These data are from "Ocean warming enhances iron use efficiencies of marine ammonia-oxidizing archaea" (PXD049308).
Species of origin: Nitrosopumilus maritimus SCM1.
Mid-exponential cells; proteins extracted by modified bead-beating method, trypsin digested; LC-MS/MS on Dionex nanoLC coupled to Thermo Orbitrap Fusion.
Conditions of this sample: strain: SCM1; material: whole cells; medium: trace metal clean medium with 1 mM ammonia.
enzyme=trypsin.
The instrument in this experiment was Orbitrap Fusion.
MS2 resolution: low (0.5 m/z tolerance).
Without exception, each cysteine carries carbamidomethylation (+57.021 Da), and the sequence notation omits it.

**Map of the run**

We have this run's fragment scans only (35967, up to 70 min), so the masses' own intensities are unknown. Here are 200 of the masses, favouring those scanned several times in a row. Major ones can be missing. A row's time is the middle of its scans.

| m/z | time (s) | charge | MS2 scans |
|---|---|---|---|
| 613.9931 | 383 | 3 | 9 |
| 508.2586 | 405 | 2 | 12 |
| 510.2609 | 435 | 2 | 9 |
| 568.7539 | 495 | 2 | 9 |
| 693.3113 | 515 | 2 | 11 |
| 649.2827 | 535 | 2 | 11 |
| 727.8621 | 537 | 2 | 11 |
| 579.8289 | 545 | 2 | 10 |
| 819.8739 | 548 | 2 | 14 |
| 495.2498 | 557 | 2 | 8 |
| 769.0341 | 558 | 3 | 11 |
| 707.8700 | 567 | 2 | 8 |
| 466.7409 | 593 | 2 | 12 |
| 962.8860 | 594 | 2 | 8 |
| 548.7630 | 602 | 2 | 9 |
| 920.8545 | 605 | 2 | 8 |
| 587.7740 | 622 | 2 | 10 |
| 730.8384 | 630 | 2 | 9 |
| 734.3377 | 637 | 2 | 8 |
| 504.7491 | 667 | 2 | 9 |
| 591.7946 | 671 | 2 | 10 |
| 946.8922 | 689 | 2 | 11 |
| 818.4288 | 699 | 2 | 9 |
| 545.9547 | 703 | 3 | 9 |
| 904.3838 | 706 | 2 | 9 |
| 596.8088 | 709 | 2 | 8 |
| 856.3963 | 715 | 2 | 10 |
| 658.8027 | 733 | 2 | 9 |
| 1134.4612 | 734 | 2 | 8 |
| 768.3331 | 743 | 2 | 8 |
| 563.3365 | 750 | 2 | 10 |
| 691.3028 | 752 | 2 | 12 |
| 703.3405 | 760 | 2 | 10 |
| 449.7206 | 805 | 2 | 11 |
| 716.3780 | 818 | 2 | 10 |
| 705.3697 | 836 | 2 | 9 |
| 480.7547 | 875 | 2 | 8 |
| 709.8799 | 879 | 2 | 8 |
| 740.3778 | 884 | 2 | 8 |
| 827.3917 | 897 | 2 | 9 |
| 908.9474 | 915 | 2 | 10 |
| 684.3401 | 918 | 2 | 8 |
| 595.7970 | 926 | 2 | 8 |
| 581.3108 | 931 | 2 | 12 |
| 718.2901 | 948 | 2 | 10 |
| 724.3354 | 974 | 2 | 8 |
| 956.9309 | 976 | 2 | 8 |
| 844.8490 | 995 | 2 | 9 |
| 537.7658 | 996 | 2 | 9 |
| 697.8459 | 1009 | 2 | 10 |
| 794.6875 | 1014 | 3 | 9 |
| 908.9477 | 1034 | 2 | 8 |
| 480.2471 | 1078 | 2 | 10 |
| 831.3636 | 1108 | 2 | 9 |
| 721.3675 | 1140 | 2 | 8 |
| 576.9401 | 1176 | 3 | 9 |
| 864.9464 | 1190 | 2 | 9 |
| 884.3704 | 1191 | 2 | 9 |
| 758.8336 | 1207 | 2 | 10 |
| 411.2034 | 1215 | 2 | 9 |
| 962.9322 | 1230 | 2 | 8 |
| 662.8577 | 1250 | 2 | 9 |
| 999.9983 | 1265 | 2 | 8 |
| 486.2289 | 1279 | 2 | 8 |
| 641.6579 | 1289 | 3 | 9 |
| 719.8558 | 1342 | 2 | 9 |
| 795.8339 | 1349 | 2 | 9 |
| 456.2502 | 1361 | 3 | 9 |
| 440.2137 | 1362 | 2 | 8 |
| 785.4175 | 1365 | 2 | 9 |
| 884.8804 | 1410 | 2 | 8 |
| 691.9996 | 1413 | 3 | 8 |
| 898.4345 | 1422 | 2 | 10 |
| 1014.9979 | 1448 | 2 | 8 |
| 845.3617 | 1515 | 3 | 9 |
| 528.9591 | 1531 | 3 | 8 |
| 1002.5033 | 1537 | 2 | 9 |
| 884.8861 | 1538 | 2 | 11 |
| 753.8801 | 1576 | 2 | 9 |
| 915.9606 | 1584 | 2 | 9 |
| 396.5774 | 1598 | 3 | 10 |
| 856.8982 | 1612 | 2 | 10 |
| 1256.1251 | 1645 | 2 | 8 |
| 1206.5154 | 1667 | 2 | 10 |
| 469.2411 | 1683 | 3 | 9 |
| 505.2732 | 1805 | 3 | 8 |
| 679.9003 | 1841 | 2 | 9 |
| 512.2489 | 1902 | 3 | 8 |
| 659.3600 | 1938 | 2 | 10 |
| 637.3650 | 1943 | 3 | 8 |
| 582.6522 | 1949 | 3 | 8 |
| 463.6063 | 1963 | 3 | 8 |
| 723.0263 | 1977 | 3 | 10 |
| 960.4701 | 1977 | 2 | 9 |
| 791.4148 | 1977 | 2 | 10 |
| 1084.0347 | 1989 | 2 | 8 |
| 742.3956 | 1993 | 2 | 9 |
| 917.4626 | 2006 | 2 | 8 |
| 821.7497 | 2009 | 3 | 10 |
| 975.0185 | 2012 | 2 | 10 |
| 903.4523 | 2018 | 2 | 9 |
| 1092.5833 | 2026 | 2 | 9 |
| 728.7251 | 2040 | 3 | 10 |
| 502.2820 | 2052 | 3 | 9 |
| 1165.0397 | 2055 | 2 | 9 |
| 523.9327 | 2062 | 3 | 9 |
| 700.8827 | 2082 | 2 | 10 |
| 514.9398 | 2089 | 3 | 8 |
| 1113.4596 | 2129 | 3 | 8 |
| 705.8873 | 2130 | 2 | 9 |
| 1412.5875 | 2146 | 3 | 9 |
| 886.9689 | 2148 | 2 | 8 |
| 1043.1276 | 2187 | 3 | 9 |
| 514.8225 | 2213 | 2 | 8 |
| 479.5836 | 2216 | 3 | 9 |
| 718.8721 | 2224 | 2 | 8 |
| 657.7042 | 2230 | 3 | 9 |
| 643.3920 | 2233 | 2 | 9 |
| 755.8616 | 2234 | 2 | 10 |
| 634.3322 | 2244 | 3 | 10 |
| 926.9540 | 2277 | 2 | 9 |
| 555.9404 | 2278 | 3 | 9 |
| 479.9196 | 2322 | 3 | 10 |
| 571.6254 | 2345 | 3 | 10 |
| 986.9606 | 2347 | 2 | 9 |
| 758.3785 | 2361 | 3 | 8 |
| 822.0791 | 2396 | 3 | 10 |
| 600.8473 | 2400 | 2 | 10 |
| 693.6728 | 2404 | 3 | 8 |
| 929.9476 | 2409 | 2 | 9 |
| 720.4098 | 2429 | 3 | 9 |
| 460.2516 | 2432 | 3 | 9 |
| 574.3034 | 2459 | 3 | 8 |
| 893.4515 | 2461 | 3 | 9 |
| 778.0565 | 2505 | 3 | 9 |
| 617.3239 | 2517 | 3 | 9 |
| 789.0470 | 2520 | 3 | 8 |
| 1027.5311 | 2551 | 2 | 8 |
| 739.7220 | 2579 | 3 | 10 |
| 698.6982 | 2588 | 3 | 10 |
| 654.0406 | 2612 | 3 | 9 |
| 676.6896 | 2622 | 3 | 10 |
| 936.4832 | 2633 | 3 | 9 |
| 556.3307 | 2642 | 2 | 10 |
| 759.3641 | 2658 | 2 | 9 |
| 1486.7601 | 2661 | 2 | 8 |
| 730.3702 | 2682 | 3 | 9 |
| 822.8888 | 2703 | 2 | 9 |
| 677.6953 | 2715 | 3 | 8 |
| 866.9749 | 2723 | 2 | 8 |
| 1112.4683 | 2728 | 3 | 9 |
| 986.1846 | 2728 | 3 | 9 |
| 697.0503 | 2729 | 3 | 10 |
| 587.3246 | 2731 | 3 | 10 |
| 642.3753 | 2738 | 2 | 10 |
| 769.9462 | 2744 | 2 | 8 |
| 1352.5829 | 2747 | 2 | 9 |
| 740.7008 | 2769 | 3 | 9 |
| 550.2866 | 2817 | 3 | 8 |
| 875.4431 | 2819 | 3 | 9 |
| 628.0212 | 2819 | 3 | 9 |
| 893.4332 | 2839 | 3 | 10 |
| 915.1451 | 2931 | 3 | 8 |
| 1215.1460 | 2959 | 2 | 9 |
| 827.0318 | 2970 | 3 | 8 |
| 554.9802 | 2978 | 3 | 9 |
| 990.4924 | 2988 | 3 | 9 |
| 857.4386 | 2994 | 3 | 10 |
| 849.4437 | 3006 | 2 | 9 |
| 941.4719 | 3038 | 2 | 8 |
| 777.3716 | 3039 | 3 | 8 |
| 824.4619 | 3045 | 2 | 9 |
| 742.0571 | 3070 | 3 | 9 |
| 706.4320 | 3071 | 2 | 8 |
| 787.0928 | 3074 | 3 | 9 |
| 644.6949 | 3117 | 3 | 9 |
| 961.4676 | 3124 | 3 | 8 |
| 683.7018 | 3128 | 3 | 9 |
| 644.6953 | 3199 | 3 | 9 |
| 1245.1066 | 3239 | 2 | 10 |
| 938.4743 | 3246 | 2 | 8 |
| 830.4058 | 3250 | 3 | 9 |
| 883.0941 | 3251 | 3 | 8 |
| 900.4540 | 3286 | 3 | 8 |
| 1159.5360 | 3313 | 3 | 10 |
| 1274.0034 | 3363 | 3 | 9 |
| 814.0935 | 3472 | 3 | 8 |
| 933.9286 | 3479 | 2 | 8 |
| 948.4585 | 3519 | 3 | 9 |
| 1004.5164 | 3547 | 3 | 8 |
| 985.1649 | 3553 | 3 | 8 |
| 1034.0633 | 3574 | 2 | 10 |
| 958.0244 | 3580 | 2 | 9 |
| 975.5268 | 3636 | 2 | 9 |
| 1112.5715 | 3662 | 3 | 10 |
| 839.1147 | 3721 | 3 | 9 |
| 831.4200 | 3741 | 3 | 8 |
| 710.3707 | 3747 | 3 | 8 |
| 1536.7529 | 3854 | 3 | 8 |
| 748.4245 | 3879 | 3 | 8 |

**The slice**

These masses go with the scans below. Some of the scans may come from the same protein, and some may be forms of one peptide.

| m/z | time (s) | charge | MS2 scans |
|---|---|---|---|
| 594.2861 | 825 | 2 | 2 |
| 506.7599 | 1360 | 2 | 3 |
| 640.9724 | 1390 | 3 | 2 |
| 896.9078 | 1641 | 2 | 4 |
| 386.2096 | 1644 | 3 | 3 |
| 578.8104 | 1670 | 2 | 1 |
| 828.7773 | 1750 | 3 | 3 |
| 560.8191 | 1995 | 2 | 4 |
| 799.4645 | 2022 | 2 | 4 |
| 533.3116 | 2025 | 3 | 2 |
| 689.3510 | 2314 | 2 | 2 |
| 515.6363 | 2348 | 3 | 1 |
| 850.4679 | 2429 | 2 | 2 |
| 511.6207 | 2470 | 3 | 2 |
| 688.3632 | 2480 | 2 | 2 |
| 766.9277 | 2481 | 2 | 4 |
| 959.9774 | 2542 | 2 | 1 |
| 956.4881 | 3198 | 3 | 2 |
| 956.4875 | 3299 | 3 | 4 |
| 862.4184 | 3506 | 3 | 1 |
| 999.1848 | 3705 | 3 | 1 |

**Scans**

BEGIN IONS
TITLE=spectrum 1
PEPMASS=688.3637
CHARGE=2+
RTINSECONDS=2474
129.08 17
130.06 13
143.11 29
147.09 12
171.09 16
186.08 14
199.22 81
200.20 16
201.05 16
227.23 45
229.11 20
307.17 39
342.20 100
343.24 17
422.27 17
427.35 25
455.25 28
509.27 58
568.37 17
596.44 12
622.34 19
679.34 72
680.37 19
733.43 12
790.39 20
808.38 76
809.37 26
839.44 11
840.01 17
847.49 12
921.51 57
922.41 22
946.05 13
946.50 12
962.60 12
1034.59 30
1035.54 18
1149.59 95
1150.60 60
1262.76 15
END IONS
Identified fragments:
y1	147.09
y2	307.17
y3	422.27
y4	509.27
y5	622.34
y6	679.34
y7	808.38
y8	921.51
y9	1034.59
y10	1149.59
y11	1262.76
b2	227.23
b3	342.20
b4	455.25
b5	568.37
y1-H2O	129.08
y7-H2O	790.39
a2	199.22
a4	427.35
y6 13C	680.37
y7 13C	809.37
y8 13C	922.41
y9 13C	1035.54
y10 13C	1150.60
Ranking:
1. ILDLLEGISDCK: 99%
From: ABC transporter related (Nmar_0090, A9A129)

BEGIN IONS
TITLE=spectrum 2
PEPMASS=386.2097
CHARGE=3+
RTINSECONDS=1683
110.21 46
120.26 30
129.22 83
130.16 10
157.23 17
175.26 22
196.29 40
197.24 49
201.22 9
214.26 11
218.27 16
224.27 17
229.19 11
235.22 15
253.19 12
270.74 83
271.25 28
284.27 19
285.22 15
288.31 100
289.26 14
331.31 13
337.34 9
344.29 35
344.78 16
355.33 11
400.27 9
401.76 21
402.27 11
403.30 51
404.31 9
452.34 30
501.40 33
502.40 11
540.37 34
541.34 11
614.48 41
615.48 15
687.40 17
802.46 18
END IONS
Identified fragments:
y1	175.26
y2	288.31
y3	403.30
y4	540.37
y4^2	270.74
y5	687.40
y5^2	344.29
y6	802.46
y6^2	401.76
b3	355.33
y1-H2O	157.23
b3-H2O	337.34
b4-H2O	452.34
a2	214.26
imm H	110.21
imm F	120.26
y3 13C	404.31
y4 13C	541.34
Ranking:
1. QILDFHDLR: 99%
From: Pre-mRNA processing ribonucleoprotein, binding domain protein (Nmar_1391, A9A3M5)

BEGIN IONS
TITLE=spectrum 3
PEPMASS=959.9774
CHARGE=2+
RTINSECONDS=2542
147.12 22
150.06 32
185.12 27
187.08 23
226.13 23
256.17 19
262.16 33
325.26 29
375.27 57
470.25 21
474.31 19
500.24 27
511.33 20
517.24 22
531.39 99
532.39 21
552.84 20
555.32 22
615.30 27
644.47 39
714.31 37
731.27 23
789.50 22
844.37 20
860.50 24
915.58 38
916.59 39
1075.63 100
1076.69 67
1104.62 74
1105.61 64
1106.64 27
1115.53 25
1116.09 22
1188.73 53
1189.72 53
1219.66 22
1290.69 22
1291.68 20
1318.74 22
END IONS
Identified fragments:
y1	147.12
y2	262.16
y3	375.27
y4	474.31
y5	531.39
y6	644.47
y9	915.58
y10	1075.63
y11	1188.73
b7	731.27
b8	844.37
b5-H2O	470.25
b7-NH3	714.31
a2	187.08
y5 13C	532.39
y10 13C	1076.69
Ranking:
1. DVGSENEICGTLIGVIDK: 99%
From: isopentenyl-diphosphate Delta-isomerase (Nmar_0313, A9A425)

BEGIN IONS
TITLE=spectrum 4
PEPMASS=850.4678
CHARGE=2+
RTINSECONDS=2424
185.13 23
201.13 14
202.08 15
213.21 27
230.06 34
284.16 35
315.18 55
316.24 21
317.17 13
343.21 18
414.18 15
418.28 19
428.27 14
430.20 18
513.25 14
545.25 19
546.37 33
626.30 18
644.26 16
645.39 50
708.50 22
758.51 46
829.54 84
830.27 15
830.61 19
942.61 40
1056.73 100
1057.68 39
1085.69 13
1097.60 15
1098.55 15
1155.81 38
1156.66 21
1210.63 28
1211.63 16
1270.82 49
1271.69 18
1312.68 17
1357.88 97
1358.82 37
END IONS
Identified fragments:
y4	418.28
y5	546.37
y6	645.39
y7	758.51
y8	829.54
y9	942.61
y10	1056.73
y11	1155.81
y12	1270.82
y13	1357.88
b3	230.06
b4	343.21
b5	430.20
b6	545.25
b7	644.26
y2-NH3	201.13
b7-H2O	626.30
a3	202.08
a4	315.18
y10 13C	1057.68
y11 13C	1156.66
y12 13C	1271.69
y13 13C	1358.82
Ranking:
1. GGDISDVNLAIVQSIAK: 99%
From: Pre-mRNA processing ribonucleoprotein, binding domain protein (Nmar_1391, A9A3M5)

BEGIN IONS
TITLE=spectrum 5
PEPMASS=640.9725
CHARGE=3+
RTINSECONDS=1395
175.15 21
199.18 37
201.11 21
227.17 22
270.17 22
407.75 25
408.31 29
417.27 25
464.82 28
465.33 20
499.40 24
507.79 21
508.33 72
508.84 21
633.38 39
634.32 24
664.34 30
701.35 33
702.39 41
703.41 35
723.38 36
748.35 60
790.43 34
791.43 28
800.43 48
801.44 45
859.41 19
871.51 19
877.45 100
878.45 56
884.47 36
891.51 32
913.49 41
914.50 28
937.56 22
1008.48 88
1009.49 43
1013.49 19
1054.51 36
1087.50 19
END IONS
Identified fragments:
y1	175.15
y3	417.27
y5	633.38
y6	748.35
y7	877.45
y8	1008.48
b7	800.43
b8	913.49
y7-H2O	859.41
y7 13C	878.45
b8 13C	914.50
y8 13C	1009.49
Ranking:
1. KNNIDSQIMEDSELER: 90%
From: Pre-mRNA processing ribonucleoprotein, binding domain protein (Nmar_1391, A9A3M5)

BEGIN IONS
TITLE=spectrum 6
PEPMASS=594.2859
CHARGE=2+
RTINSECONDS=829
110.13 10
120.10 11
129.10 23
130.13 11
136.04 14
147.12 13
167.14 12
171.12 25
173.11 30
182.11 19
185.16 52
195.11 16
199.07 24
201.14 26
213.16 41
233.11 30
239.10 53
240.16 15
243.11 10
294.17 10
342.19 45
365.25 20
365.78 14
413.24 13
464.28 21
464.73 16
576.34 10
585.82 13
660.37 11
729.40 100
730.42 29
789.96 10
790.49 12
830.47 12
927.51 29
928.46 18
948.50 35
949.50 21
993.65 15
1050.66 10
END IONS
Identified fragments:
y1	147.12
y6	729.40
y6^2	365.25
y7	830.47
y8	927.51
y8^2	464.28
y1-H2O	129.10
a2	233.11
b2-H2O or y2-NH3	243.11
y6 13C	730.42
Ranking:
1. EMPTPEDQIK: 99%
From: Uncharacterized protein (Nmar_0940, A9A2C5)

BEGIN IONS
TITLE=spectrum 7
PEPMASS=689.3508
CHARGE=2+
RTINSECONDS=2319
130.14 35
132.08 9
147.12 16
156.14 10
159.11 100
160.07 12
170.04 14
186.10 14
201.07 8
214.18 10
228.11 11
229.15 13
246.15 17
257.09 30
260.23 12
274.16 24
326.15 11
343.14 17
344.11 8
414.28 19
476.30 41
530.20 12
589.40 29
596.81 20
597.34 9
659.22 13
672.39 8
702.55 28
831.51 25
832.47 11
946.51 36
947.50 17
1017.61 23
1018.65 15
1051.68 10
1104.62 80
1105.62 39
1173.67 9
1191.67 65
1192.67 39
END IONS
Identified fragments:
y1	147.12
y2	260.23
y4	476.30
y5	589.40
y6	702.55
y7	831.51
y8	946.51
y9	1017.61
y10	1104.62
y11	1191.67
y11^2	596.81
b2	274.16
y1-NH3	130.14
y11-H2O	1173.67
b2-NH3	257.09
b3-H2O	343.14
b4-H2O	414.28
b5-NH3	530.20
a2	246.15
y7 13C	832.47
y8 13C	947.50
y9 13C	1018.65
y10 13C	1105.62
y11 13C	1192.67
Ranking:
1. WSSADELLSEIK: 99%
From: isopentenyl-diphosphate Delta-isomerase (Nmar_0313, A9A425)

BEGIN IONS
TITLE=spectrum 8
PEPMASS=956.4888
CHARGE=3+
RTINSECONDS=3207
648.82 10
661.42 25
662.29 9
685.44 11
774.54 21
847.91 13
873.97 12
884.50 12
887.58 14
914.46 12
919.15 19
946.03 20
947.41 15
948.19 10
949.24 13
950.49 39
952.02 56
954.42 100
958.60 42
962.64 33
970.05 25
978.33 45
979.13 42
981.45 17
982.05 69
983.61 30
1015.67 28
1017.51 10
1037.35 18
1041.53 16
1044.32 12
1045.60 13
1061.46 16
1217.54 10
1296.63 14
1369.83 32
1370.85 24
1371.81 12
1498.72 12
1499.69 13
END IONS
Identified fragments:
y7	661.42
y8	774.54
y9	887.58
y10	958.60
y11	1045.60
y14	1369.83
y14^2	685.44
y26^3	919.15
b13	1498.72
y19-H2O^2	949.24
b11-H2O	1296.63
b18-H2O^2	982.05
prec-H2O^3	950.49
y7 13C	662.29
y14 13C	1370.85
b13 13C	1499.69
Ranking:
1. LEEHVESEMETIAPNLSAILGTTVGAR: 60%
From: Pre-mRNA processing ribonucleoprotein, binding domain protein (Nmar_1391, A9A3M5), if the peptide is right

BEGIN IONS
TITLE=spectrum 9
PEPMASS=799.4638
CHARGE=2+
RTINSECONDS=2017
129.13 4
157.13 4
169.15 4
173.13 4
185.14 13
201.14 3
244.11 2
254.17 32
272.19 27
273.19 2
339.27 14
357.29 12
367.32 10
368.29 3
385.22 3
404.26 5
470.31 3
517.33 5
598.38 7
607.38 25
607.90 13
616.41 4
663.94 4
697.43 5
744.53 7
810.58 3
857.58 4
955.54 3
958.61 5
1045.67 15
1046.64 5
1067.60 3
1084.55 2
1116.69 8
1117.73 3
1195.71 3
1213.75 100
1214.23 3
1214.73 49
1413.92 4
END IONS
Identified fragments:
y4	404.26
y5	517.33
y6	616.41
y7	744.53
y8	857.58
y9	958.61
y10	1045.67
y11	1116.69
y12	1213.75
y12^2	607.38
y13^2	663.94
y14	1413.92
b2	185.14
b3	272.19
b4	385.22
y1-H2O	129.13
y12-H2O	1195.71
b3-H2O	254.17
b4-H2O	367.32
a2	157.13
a3	244.11
a4	357.29
y10 13C	1046.64
y11 13C	1117.73
Ranking:
1. LASLPASTIQVLGAEK: 99%
From: Pre-mRNA processing ribonucleoprotein, binding domain protein (Nmar_1391, A9A3M5)

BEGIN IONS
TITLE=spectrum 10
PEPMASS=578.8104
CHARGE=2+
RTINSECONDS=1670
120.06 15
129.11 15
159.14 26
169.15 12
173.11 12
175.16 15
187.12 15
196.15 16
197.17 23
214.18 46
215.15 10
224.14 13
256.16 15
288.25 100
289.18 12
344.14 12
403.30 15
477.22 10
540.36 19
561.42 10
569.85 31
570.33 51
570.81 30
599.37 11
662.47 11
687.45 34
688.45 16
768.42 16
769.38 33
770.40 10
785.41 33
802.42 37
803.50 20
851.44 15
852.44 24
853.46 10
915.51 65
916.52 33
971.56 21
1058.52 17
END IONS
The same neutral mass as scan 2, at another charge and at about the same time. The peaks in common include that scan's y1, y2, y3, y4, y5, y5^2 and y6.
Identified fragments:
y1	175.16
y2	288.25
y3	403.30
y4	540.36
y5	687.45
y5^2	344.14
y6	802.42
y7	915.51
y6-NH3	785.41
b2-H2O	224.14
b5-H2O	599.37
b7-H2O	851.44
b7-NH3	852.44
a2	214.18
prec-H2O^2	569.85
imm F	120.06
y5 13C	688.45
y6 13C	803.50
b7-NH3 13C	853.46
y7 13C	916.52
Ranking:
1. QILDFHDLR: 99%
From: Pre-mRNA processing ribonucleoprotein, binding domain protein (Nmar_1391, A9A3M5)

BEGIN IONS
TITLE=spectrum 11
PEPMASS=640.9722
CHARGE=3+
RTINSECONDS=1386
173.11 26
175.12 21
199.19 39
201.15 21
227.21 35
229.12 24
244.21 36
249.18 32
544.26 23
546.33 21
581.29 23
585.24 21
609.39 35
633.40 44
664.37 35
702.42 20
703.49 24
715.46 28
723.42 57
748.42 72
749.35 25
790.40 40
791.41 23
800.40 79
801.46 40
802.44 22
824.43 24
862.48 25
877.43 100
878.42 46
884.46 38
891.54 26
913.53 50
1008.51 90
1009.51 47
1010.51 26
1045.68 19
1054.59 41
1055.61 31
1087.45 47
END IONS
The same precursor as scan 5 and at about the same time. Shared peaks include scan 5's b7, b8, y1, y5, y6, y7 and y8.
Identified fragments:
y1	175.12
y4	546.33
y5	633.40
y6	748.42
y7	877.43
y8	1008.51
b5	585.24
b7	800.40
b8	913.53
y6 13C	749.35
b7 13C	801.46
y7 13C	878.42
y8 13C	1009.51
Ranking:
1. KNNIDSQIMEDSELER: 99%
From: Pre-mRNA processing ribonucleoprotein, binding domain protein (Nmar_1391, A9A3M5)

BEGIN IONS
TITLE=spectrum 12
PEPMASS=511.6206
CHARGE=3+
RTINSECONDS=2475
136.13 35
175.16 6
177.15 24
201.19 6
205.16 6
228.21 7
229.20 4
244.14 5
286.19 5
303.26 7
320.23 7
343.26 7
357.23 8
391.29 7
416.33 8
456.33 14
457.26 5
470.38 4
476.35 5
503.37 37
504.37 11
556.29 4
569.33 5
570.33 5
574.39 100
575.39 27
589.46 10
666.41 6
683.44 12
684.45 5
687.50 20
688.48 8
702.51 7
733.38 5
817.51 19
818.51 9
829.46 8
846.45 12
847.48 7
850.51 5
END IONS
Identified fragments:
y1	175.16
y2	303.26
y3	416.33
y4	503.37
y5	574.39
y6	687.50
y7	850.51
b2	228.21
b3	357.23
b4	456.33
b5	569.33
b6	683.44
b7	846.45
y2-NH3	286.19
y5-H2O	556.29
b6-NH3	666.41
b7-NH3	829.46
imm Y	136.13
b4 13C	457.26
y4 13C	504.37
y5 13C	575.39
b6 13C	684.45
y6 13C	688.48
b7 13C	847.48
Ranking:
1. LNEVINYLASIQR: 99%
From: Pre-mRNA processing ribonucleoprotein, binding domain protein (Nmar_1391, A9A3M5)

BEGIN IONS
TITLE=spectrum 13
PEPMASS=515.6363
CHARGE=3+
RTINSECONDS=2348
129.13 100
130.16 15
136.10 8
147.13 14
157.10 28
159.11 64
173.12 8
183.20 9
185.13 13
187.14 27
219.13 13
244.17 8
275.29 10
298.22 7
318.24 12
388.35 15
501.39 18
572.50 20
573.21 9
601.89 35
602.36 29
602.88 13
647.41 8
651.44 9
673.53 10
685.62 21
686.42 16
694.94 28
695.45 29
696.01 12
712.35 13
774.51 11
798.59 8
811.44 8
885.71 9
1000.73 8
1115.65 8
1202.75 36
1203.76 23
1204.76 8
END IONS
Identified fragments:
y1	147.13
y2	275.29
y3	388.35
y4	501.39
y5	572.50
y6	685.62
y7	798.59
y8	885.71
y9	1000.73
y10	1115.65
y11	1202.75
y11^2	601.89
y12^2	651.44
y13^2	694.94
b2	157.10
b3	244.17
a2 or y1-H2O	129.13
y11 13C	1203.76
Ranking:
1. GVSVSDDSLLAILKK: 99%
From: Pre-mRNA processing ribonucleoprotein, binding domain protein (Nmar_1391, A9A3M5)

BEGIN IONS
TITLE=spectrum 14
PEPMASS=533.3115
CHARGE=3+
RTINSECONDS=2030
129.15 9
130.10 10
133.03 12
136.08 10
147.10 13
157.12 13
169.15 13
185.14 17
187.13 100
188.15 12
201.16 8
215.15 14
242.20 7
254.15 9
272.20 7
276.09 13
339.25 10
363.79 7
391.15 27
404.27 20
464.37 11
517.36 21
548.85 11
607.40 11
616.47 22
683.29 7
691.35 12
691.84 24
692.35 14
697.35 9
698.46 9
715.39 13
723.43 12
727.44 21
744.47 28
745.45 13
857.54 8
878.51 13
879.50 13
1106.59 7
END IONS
The same neutral mass as scan 9, in a different charge state and at about the same time. The peaks in common include that scan's b2, b3, y4, y5, y6, y7, y8 and y12^2.
Identified fragments:
y1	147.10
y2	276.09
y4	404.27
y5	517.36
y6	616.47
y7	744.47
y8	857.54
y12^2	607.40
b2	185.14
b3	272.20
y1-H2O	129.15
y1-NH3	130.10
y7-NH3	727.44
y7-H2O^2	363.79
b3-H2O	254.15
b5-H2O	464.37
b8-H2O	723.43
a2	157.12
y7 13C	745.45
Ranking:
1. LASLPASTIQVLGAEK: 99%
From: Pre-mRNA processing ribonucleoprotein, binding domain protein (Nmar_1391, A9A3M5)

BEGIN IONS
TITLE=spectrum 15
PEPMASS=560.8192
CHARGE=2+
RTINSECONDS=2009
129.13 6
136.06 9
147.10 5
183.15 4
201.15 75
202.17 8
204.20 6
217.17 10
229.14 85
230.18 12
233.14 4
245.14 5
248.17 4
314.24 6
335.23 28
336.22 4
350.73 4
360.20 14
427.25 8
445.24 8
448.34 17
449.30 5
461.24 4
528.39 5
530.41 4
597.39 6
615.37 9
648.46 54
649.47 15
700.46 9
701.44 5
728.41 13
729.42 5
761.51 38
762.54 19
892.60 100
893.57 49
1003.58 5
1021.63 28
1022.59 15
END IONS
Identified fragments:
y1	147.10
y2	248.17
y3	335.23
y4	448.34
y6	648.46
y7	761.51
y8	892.60
y9	1021.63
b2	229.14
b3	360.20
y1-H2O	129.13
y9-H2O	1003.58
a2	201.15
a4	445.24
y4 13C	449.30
y6 13C	649.47
y7 13C	762.54
y8 13C	893.57
y9 13C	1022.59
Ranking:
1. VEMLSLISTK: 99%
From: Pre-mRNA processing ribonucleoprotein, binding domain protein (Nmar_1391, A9A3M5)

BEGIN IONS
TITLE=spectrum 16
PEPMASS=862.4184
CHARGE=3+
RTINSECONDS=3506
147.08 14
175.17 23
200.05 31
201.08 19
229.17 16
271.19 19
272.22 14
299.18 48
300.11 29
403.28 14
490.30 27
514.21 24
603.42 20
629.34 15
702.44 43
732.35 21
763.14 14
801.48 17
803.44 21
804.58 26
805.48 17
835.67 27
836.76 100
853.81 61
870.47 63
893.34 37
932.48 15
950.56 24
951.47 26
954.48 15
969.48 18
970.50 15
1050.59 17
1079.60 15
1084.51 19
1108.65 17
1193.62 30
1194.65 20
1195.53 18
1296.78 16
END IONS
Identified fragments:
y1	147.08
b5	514.21
y13-H2O^2	702.44
b15-H2O^2	801.48
Ranking:
1. ELLGTFTVDSTNIMPDSVFEANGK: 45%
From: Uncharacterized protein (Nmar_1672, A9A2P1), if the peptide is right

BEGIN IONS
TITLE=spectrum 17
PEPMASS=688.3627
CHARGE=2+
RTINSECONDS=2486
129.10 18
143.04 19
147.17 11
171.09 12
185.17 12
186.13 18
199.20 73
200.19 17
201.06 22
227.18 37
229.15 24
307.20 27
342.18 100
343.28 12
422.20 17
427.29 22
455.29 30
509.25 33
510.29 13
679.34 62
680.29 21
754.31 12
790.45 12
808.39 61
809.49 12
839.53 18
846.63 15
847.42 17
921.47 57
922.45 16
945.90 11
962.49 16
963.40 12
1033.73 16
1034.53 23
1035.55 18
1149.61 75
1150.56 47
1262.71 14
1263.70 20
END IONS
Same precursor as scan 1 and at about the same time. Shared peaks include scan 1's y2, y3, y4, y7, y8, y9, y10 and y11.
Identified fragments:
y1	147.17
y2	307.20
y3	422.20
y4	509.25
y7	808.39
y8	921.47
y9	1034.53
y10	1149.61
y11	1262.71
b2	227.18
b3	342.18
b4	455.29
y1-H2O	129.10
y7-H2O	790.45
a2	199.20
a4	427.29
a8	839.53
y4 13C	510.29
y7 13C	809.49
y8 13C	922.45
y9 13C	1035.55
y10 13C	1150.56
Ranking:
1. ILDLLEGISDCK: 99%
From: ABC transporter related (Nmar_0090, A9A129)

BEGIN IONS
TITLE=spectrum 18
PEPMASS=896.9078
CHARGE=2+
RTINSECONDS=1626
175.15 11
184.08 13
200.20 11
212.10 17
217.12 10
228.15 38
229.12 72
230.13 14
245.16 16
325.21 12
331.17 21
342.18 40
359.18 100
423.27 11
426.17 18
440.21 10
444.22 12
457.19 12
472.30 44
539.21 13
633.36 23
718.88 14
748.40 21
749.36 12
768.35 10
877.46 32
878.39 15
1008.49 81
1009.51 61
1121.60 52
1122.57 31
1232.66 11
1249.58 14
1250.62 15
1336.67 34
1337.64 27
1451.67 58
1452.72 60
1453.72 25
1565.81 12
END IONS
Compared with scan 11, the neutral mass is about 128.09 Da lighter. Recurring here: scan 11's y1, y5, y6, y7 and y8. Shifted by that mass: scan 11's b5 to 457.19 (b4 here).
Identified fragments:
y1	175.15
y5	633.36
y6	748.40
y7	877.46
y8	1008.49
y9	1121.60
y10	1249.58
y11	1336.67
y12	1451.67
b2	229.12
b3	342.18
b4	457.19
y10-NH3	1232.66
b2-NH3	212.10
b3-NH3	325.21
b4-NH3	440.21
b7-NH3	768.35
y6 13C	749.36
y7 13C	878.39
y8 13C	1009.51
y9 13C	1122.57
y11 13C	1337.64
y12 13C	1452.72
Ranking:
1. NNIDSQIMEDSELER: 99%
From: Pre-mRNA processing ribonucleoprotein, binding domain protein (Nmar_1391, A9A3M5)

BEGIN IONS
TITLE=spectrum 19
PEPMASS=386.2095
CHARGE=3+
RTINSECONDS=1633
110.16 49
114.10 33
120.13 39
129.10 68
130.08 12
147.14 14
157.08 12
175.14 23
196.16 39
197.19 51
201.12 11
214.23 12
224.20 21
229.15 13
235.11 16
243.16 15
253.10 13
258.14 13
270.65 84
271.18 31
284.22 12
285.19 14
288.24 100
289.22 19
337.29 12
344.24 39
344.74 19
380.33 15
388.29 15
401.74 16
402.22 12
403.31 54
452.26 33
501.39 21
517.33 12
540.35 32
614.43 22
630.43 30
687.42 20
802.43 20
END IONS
Same neutral mass as scan 10, at another charge. The peaks in common include scan 10's y1, y2, y3, y4, y5, y5^2 and y6.
Identified fragments:
y1	175.14
y2	288.24
y3	403.31
y4	540.35
y4^2	270.65
y5	687.42
y5^2	344.24
y6	802.43
y6^2	401.74
y1-H2O	157.08
b2-H2O	224.20
b3-H2O	337.29
b4-H2O	452.26
a2	214.23
prec-H2O^3	380.33
imm H	110.16
imm F	120.13
Ranking:
1. QILDFHDLR: 99%
From: Pre-mRNA processing ribonucleoprotein, binding domain protein (Nmar_1391, A9A3M5)

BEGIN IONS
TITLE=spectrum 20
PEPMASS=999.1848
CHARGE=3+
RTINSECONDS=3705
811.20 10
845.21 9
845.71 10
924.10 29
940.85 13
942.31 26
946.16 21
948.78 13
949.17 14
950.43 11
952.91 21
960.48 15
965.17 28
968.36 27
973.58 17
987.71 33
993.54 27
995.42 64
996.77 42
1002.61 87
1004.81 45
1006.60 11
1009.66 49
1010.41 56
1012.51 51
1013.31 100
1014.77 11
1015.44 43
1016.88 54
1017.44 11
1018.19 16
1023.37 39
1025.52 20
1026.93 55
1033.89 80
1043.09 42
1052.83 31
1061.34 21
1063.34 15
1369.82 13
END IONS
Identified fragments:
y14	1369.82
y19-H2O^2	949.17
prec-H2O^3	993.54
Ranking:
1. KLEEHVESEMETIAPNLSAILGTTVGAR: 60%
From: Pre-mRNA processing ribonucleoprotein, binding domain protein (Nmar_1391, A9A3M5), if the peptide is right

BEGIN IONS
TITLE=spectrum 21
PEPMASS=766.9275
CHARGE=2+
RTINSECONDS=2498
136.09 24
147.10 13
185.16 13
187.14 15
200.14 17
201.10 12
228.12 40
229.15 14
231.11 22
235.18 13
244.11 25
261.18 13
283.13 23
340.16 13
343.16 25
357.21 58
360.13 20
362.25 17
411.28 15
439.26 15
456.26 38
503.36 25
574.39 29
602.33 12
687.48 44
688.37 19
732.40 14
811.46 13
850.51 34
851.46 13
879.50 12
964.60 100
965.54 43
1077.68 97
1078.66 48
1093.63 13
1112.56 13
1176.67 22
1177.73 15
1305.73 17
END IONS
The same neutral mass as scan 12, in a different charge state and at about the same time. The peaks in common include scan 12's b2, b3, b4, y4, y5, y6 and y7.
Identified fragments:
y4	503.36
y5	574.39
y6	687.48
y7	850.51
y8	964.60
y9	1077.68
y10	1176.67
y11	1305.73
b2	228.12
b3	357.21
b4	456.26
b3-NH3	340.16
b4-NH3	439.26
a2	200.14
imm Y	136.09
y6 13C	688.37
y7 13C	851.46
y8 13C	965.54
y9 13C	1078.66
y10 13C	1177.73
Ranking:
1. LNEVINYLASIQR: 99%
From: Pre-mRNA processing ribonucleoprotein, binding domain protein (Nmar_1391, A9A3M5)

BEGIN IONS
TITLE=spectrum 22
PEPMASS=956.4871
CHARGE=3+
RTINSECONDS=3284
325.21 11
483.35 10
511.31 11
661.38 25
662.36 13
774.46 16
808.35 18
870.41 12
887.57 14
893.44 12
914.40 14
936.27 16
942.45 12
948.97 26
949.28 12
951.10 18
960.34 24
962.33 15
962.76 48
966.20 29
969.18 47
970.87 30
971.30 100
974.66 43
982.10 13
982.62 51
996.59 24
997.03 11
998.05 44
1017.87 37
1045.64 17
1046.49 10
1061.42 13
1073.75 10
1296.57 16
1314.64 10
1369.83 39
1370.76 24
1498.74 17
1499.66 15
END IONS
Identified fragments:
y7	661.38
y8	774.46
y9	887.57
y11	1045.64
y14	1369.83
b11	1314.64
b13	1498.74
y19-H2O^2	949.28
b11-H2O	1296.57
b18-H2O^2	982.10
y7 13C	662.36
y11 13C	1046.49
y14 13C	1370.76
b13 13C	1499.66
Ranking:
1. LEEHVESEMETIAPNLSAILGTTVGAR: 60%
From: Pre-mRNA processing ribonucleoprotein, binding domain protein (Nmar_1391, A9A3M5), if the peptide is right

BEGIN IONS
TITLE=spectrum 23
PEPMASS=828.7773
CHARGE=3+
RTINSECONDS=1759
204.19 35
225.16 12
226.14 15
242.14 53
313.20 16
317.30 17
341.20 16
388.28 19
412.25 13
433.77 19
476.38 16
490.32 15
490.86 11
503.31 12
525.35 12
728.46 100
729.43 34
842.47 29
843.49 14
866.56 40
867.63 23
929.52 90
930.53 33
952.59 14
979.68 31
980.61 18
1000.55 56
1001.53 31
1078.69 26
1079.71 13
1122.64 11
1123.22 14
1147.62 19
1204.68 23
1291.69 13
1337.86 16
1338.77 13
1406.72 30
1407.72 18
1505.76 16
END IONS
Identified fragments:
y2	204.19
y3	317.30
y4	388.28
y5	503.31
y7	728.46
y8	842.47
y9	929.52
y10	1000.55
y11	1147.62
y12	1204.68
y13	1291.69
y14	1406.72
y15	1505.76
b2	242.14
b3	313.20
b8^2	433.77
b9	979.68
b9^2	490.32
b10	1078.69
b13	1337.86
b2-NH3	225.16
b8 or y17^2	866.56
y7 13C	729.43
y8 13C	843.49
b9 13C	980.61
y10 13C	1001.53
b10 13C	1079.71
b13 13C	1338.77
y14 13C	1407.72
Ranking:
1. IQASKPQIIVDSGFASNPQDALGK: 99%
From: Pre-mRNA processing ribonucleoprotein, binding domain protein (Nmar_1391, A9A3M5)

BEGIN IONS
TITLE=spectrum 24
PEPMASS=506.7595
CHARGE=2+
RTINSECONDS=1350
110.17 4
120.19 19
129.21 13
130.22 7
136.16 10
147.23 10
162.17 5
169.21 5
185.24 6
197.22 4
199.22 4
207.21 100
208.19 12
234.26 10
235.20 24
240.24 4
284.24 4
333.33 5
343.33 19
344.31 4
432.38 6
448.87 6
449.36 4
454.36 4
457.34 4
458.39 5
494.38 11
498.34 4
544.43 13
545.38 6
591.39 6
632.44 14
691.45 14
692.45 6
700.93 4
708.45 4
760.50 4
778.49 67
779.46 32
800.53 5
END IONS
Identified fragments:
y1	147.23
y3	343.33
y4	457.34
y5	544.43
y6	691.45
y7	778.49
b2	235.20
y1-H2O	129.21
y7-H2O	760.50
a2	207.21
imm F	120.19
y5 13C	545.38
y6 13C	692.45
y7 13C	779.46
Ranking:
1. SFSFSNPVK: 99%
From: Pre-mRNA processing ribonucleoprotein, binding domain protein (Nmar_1391, A9A3M5)

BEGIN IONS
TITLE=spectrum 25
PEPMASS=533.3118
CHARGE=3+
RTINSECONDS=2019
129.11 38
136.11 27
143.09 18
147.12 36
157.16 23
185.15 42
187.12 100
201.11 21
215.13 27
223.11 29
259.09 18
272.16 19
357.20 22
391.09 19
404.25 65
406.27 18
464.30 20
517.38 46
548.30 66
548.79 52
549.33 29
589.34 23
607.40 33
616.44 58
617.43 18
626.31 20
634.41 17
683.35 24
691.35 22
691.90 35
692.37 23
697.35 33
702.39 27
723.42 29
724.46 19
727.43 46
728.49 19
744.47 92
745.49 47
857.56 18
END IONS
The same neutral mass as scan 9, at another charge and at about the same time. Recurring here: scan 9's b2, b3, y4, y5, y6, y7, y8 and y12^2.
Identified fragments:
y1	147.12
y4	404.25
y5	517.38
y6	616.44
y7	744.47
y8	857.56
y12^2	607.40
b2	185.15
b3	272.16
b13^2	626.31
y1-H2O	129.11
y7-NH3	727.43
b5-H2O	464.30
b8-H2O	723.42
a2	157.16
y2-NH3 or y5^2	259.09
y6 13C	617.43
y7-NH3 13C	728.49
y7 13C	745.49
Ranking:
1. LASLPASTIQVLGAEK: 99%
From: Pre-mRNA processing ribonucleoprotein, binding domain protein (Nmar_1391, A9A3M5)

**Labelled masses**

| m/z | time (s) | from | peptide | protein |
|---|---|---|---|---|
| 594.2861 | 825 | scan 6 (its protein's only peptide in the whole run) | EMPTPEDQIK | Uncharacterized protein (A9A2C5) (rests on one peptide) |
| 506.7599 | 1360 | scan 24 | SFSFSNPVK | Pre-mRNA processing ribonucleoprotein, binding domain protein (A9A3M5) |
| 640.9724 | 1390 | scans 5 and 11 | KNNIDSQIMEDSELER | Pre-mRNA processing ribonucleoprotein, binding domain protein (A9A3M5) |
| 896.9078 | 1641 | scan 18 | NNIDSQIMEDSELER | Pre-mRNA processing ribonucleoprotein, binding domain protein (A9A3M5) |
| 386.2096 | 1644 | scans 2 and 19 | QILDFHDLR | Pre-mRNA processing ribonucleoprotein, binding domain protein (A9A3M5) |
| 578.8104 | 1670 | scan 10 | QILDFHDLR | Pre-mRNA processing ribonucleoprotein, binding domain protein (A9A3M5) |
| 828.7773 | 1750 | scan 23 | IQASKPQIIVDSGFASNPQDALGK | Pre-mRNA processing ribonucleoprotein, binding domain protein (A9A3M5) |
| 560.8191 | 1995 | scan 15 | VEMLSLISTK | Pre-mRNA processing ribonucleoprotein, binding domain protein (A9A3M5) |
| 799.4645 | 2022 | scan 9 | LASLPASTIQVLGAEK | Pre-mRNA processing ribonucleoprotein, binding domain protein (A9A3M5) |
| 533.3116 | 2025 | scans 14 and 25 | LASLPASTIQVLGAEK | Pre-mRNA processing ribonucleoprotein, binding domain protein (A9A3M5) |
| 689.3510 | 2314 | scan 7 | WSSADELLSEIK | isopentenyl-diphosphate Delta-isomerase (A9A425) |
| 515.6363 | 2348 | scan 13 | GVSVSDDSLLAILKK | Pre-mRNA processing ribonucleoprotein, binding domain protein (A9A3M5) |
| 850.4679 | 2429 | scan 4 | GGDISDVNLAIVQSIAK | Pre-mRNA processing ribonucleoprotein, binding domain protein (A9A3M5) |
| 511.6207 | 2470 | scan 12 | LNEVINYLASIQR | Pre-mRNA processing ribonucleoprotein, binding domain protein (A9A3M5) |
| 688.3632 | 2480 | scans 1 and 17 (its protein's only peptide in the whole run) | ILDLLEGISDCK | ABC transporter related (A9A129) (rests on one peptide) |
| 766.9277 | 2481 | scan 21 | LNEVINYLASIQR | Pre-mRNA processing ribonucleoprotein, binding domain protein (A9A3M5) |
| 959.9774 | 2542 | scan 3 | DVGSENEICGTLIGVIDK | isopentenyl-diphosphate Delta-isomerase (A9A425) |
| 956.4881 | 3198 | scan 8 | LEEHVESEMETIAPNLSAILGTTVGAR (uncertain) | Pre-mRNA processing ribonucleoprotein, binding domain protein (A9A3M5), if the peptide is right |
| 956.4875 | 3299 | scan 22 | LEEHVESEMETIAPNLSAILGTTVGAR (uncertain) | Pre-mRNA processing ribonucleoprotein, binding domain protein (A9A3M5), if the peptide is right |
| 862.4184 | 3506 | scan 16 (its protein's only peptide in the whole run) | ELLGTFTVDSTNIMPDSVFEANGK (only a guess) | Uncharacterized protein (A9A2P1), if the peptide is right (rests on one peptide) |
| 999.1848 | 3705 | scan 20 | KLEEHVESEMETIAPNLSAILGTTVGAR (uncertain) | Pre-mRNA processing ribonucleoprotein, binding domain protein (A9A3M5), if the peptide is right |

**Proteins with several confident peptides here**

- Scans 2, 4, 5, 9, 10, 11, 12, 13, 14, 15, 18, 19, 21, 23, 24 and 25: 10 peptides of Pre-mRNA processing ribonucleoprotein, binding domain protein (Nmar_1391, A9A3M5). These scans cover residues 22-30, 42-108, 201-210, 213-238 and 278-293 of its 470 residues. Scans 8, 20 and 22 may belong here too.
- Scans 3 and 7: 2 peptides of isopentenyl-diphosphate Delta-isomerase (Nmar_0313, A9A425). These scans cover residues 108-125 and 141-152 of its 216 residues.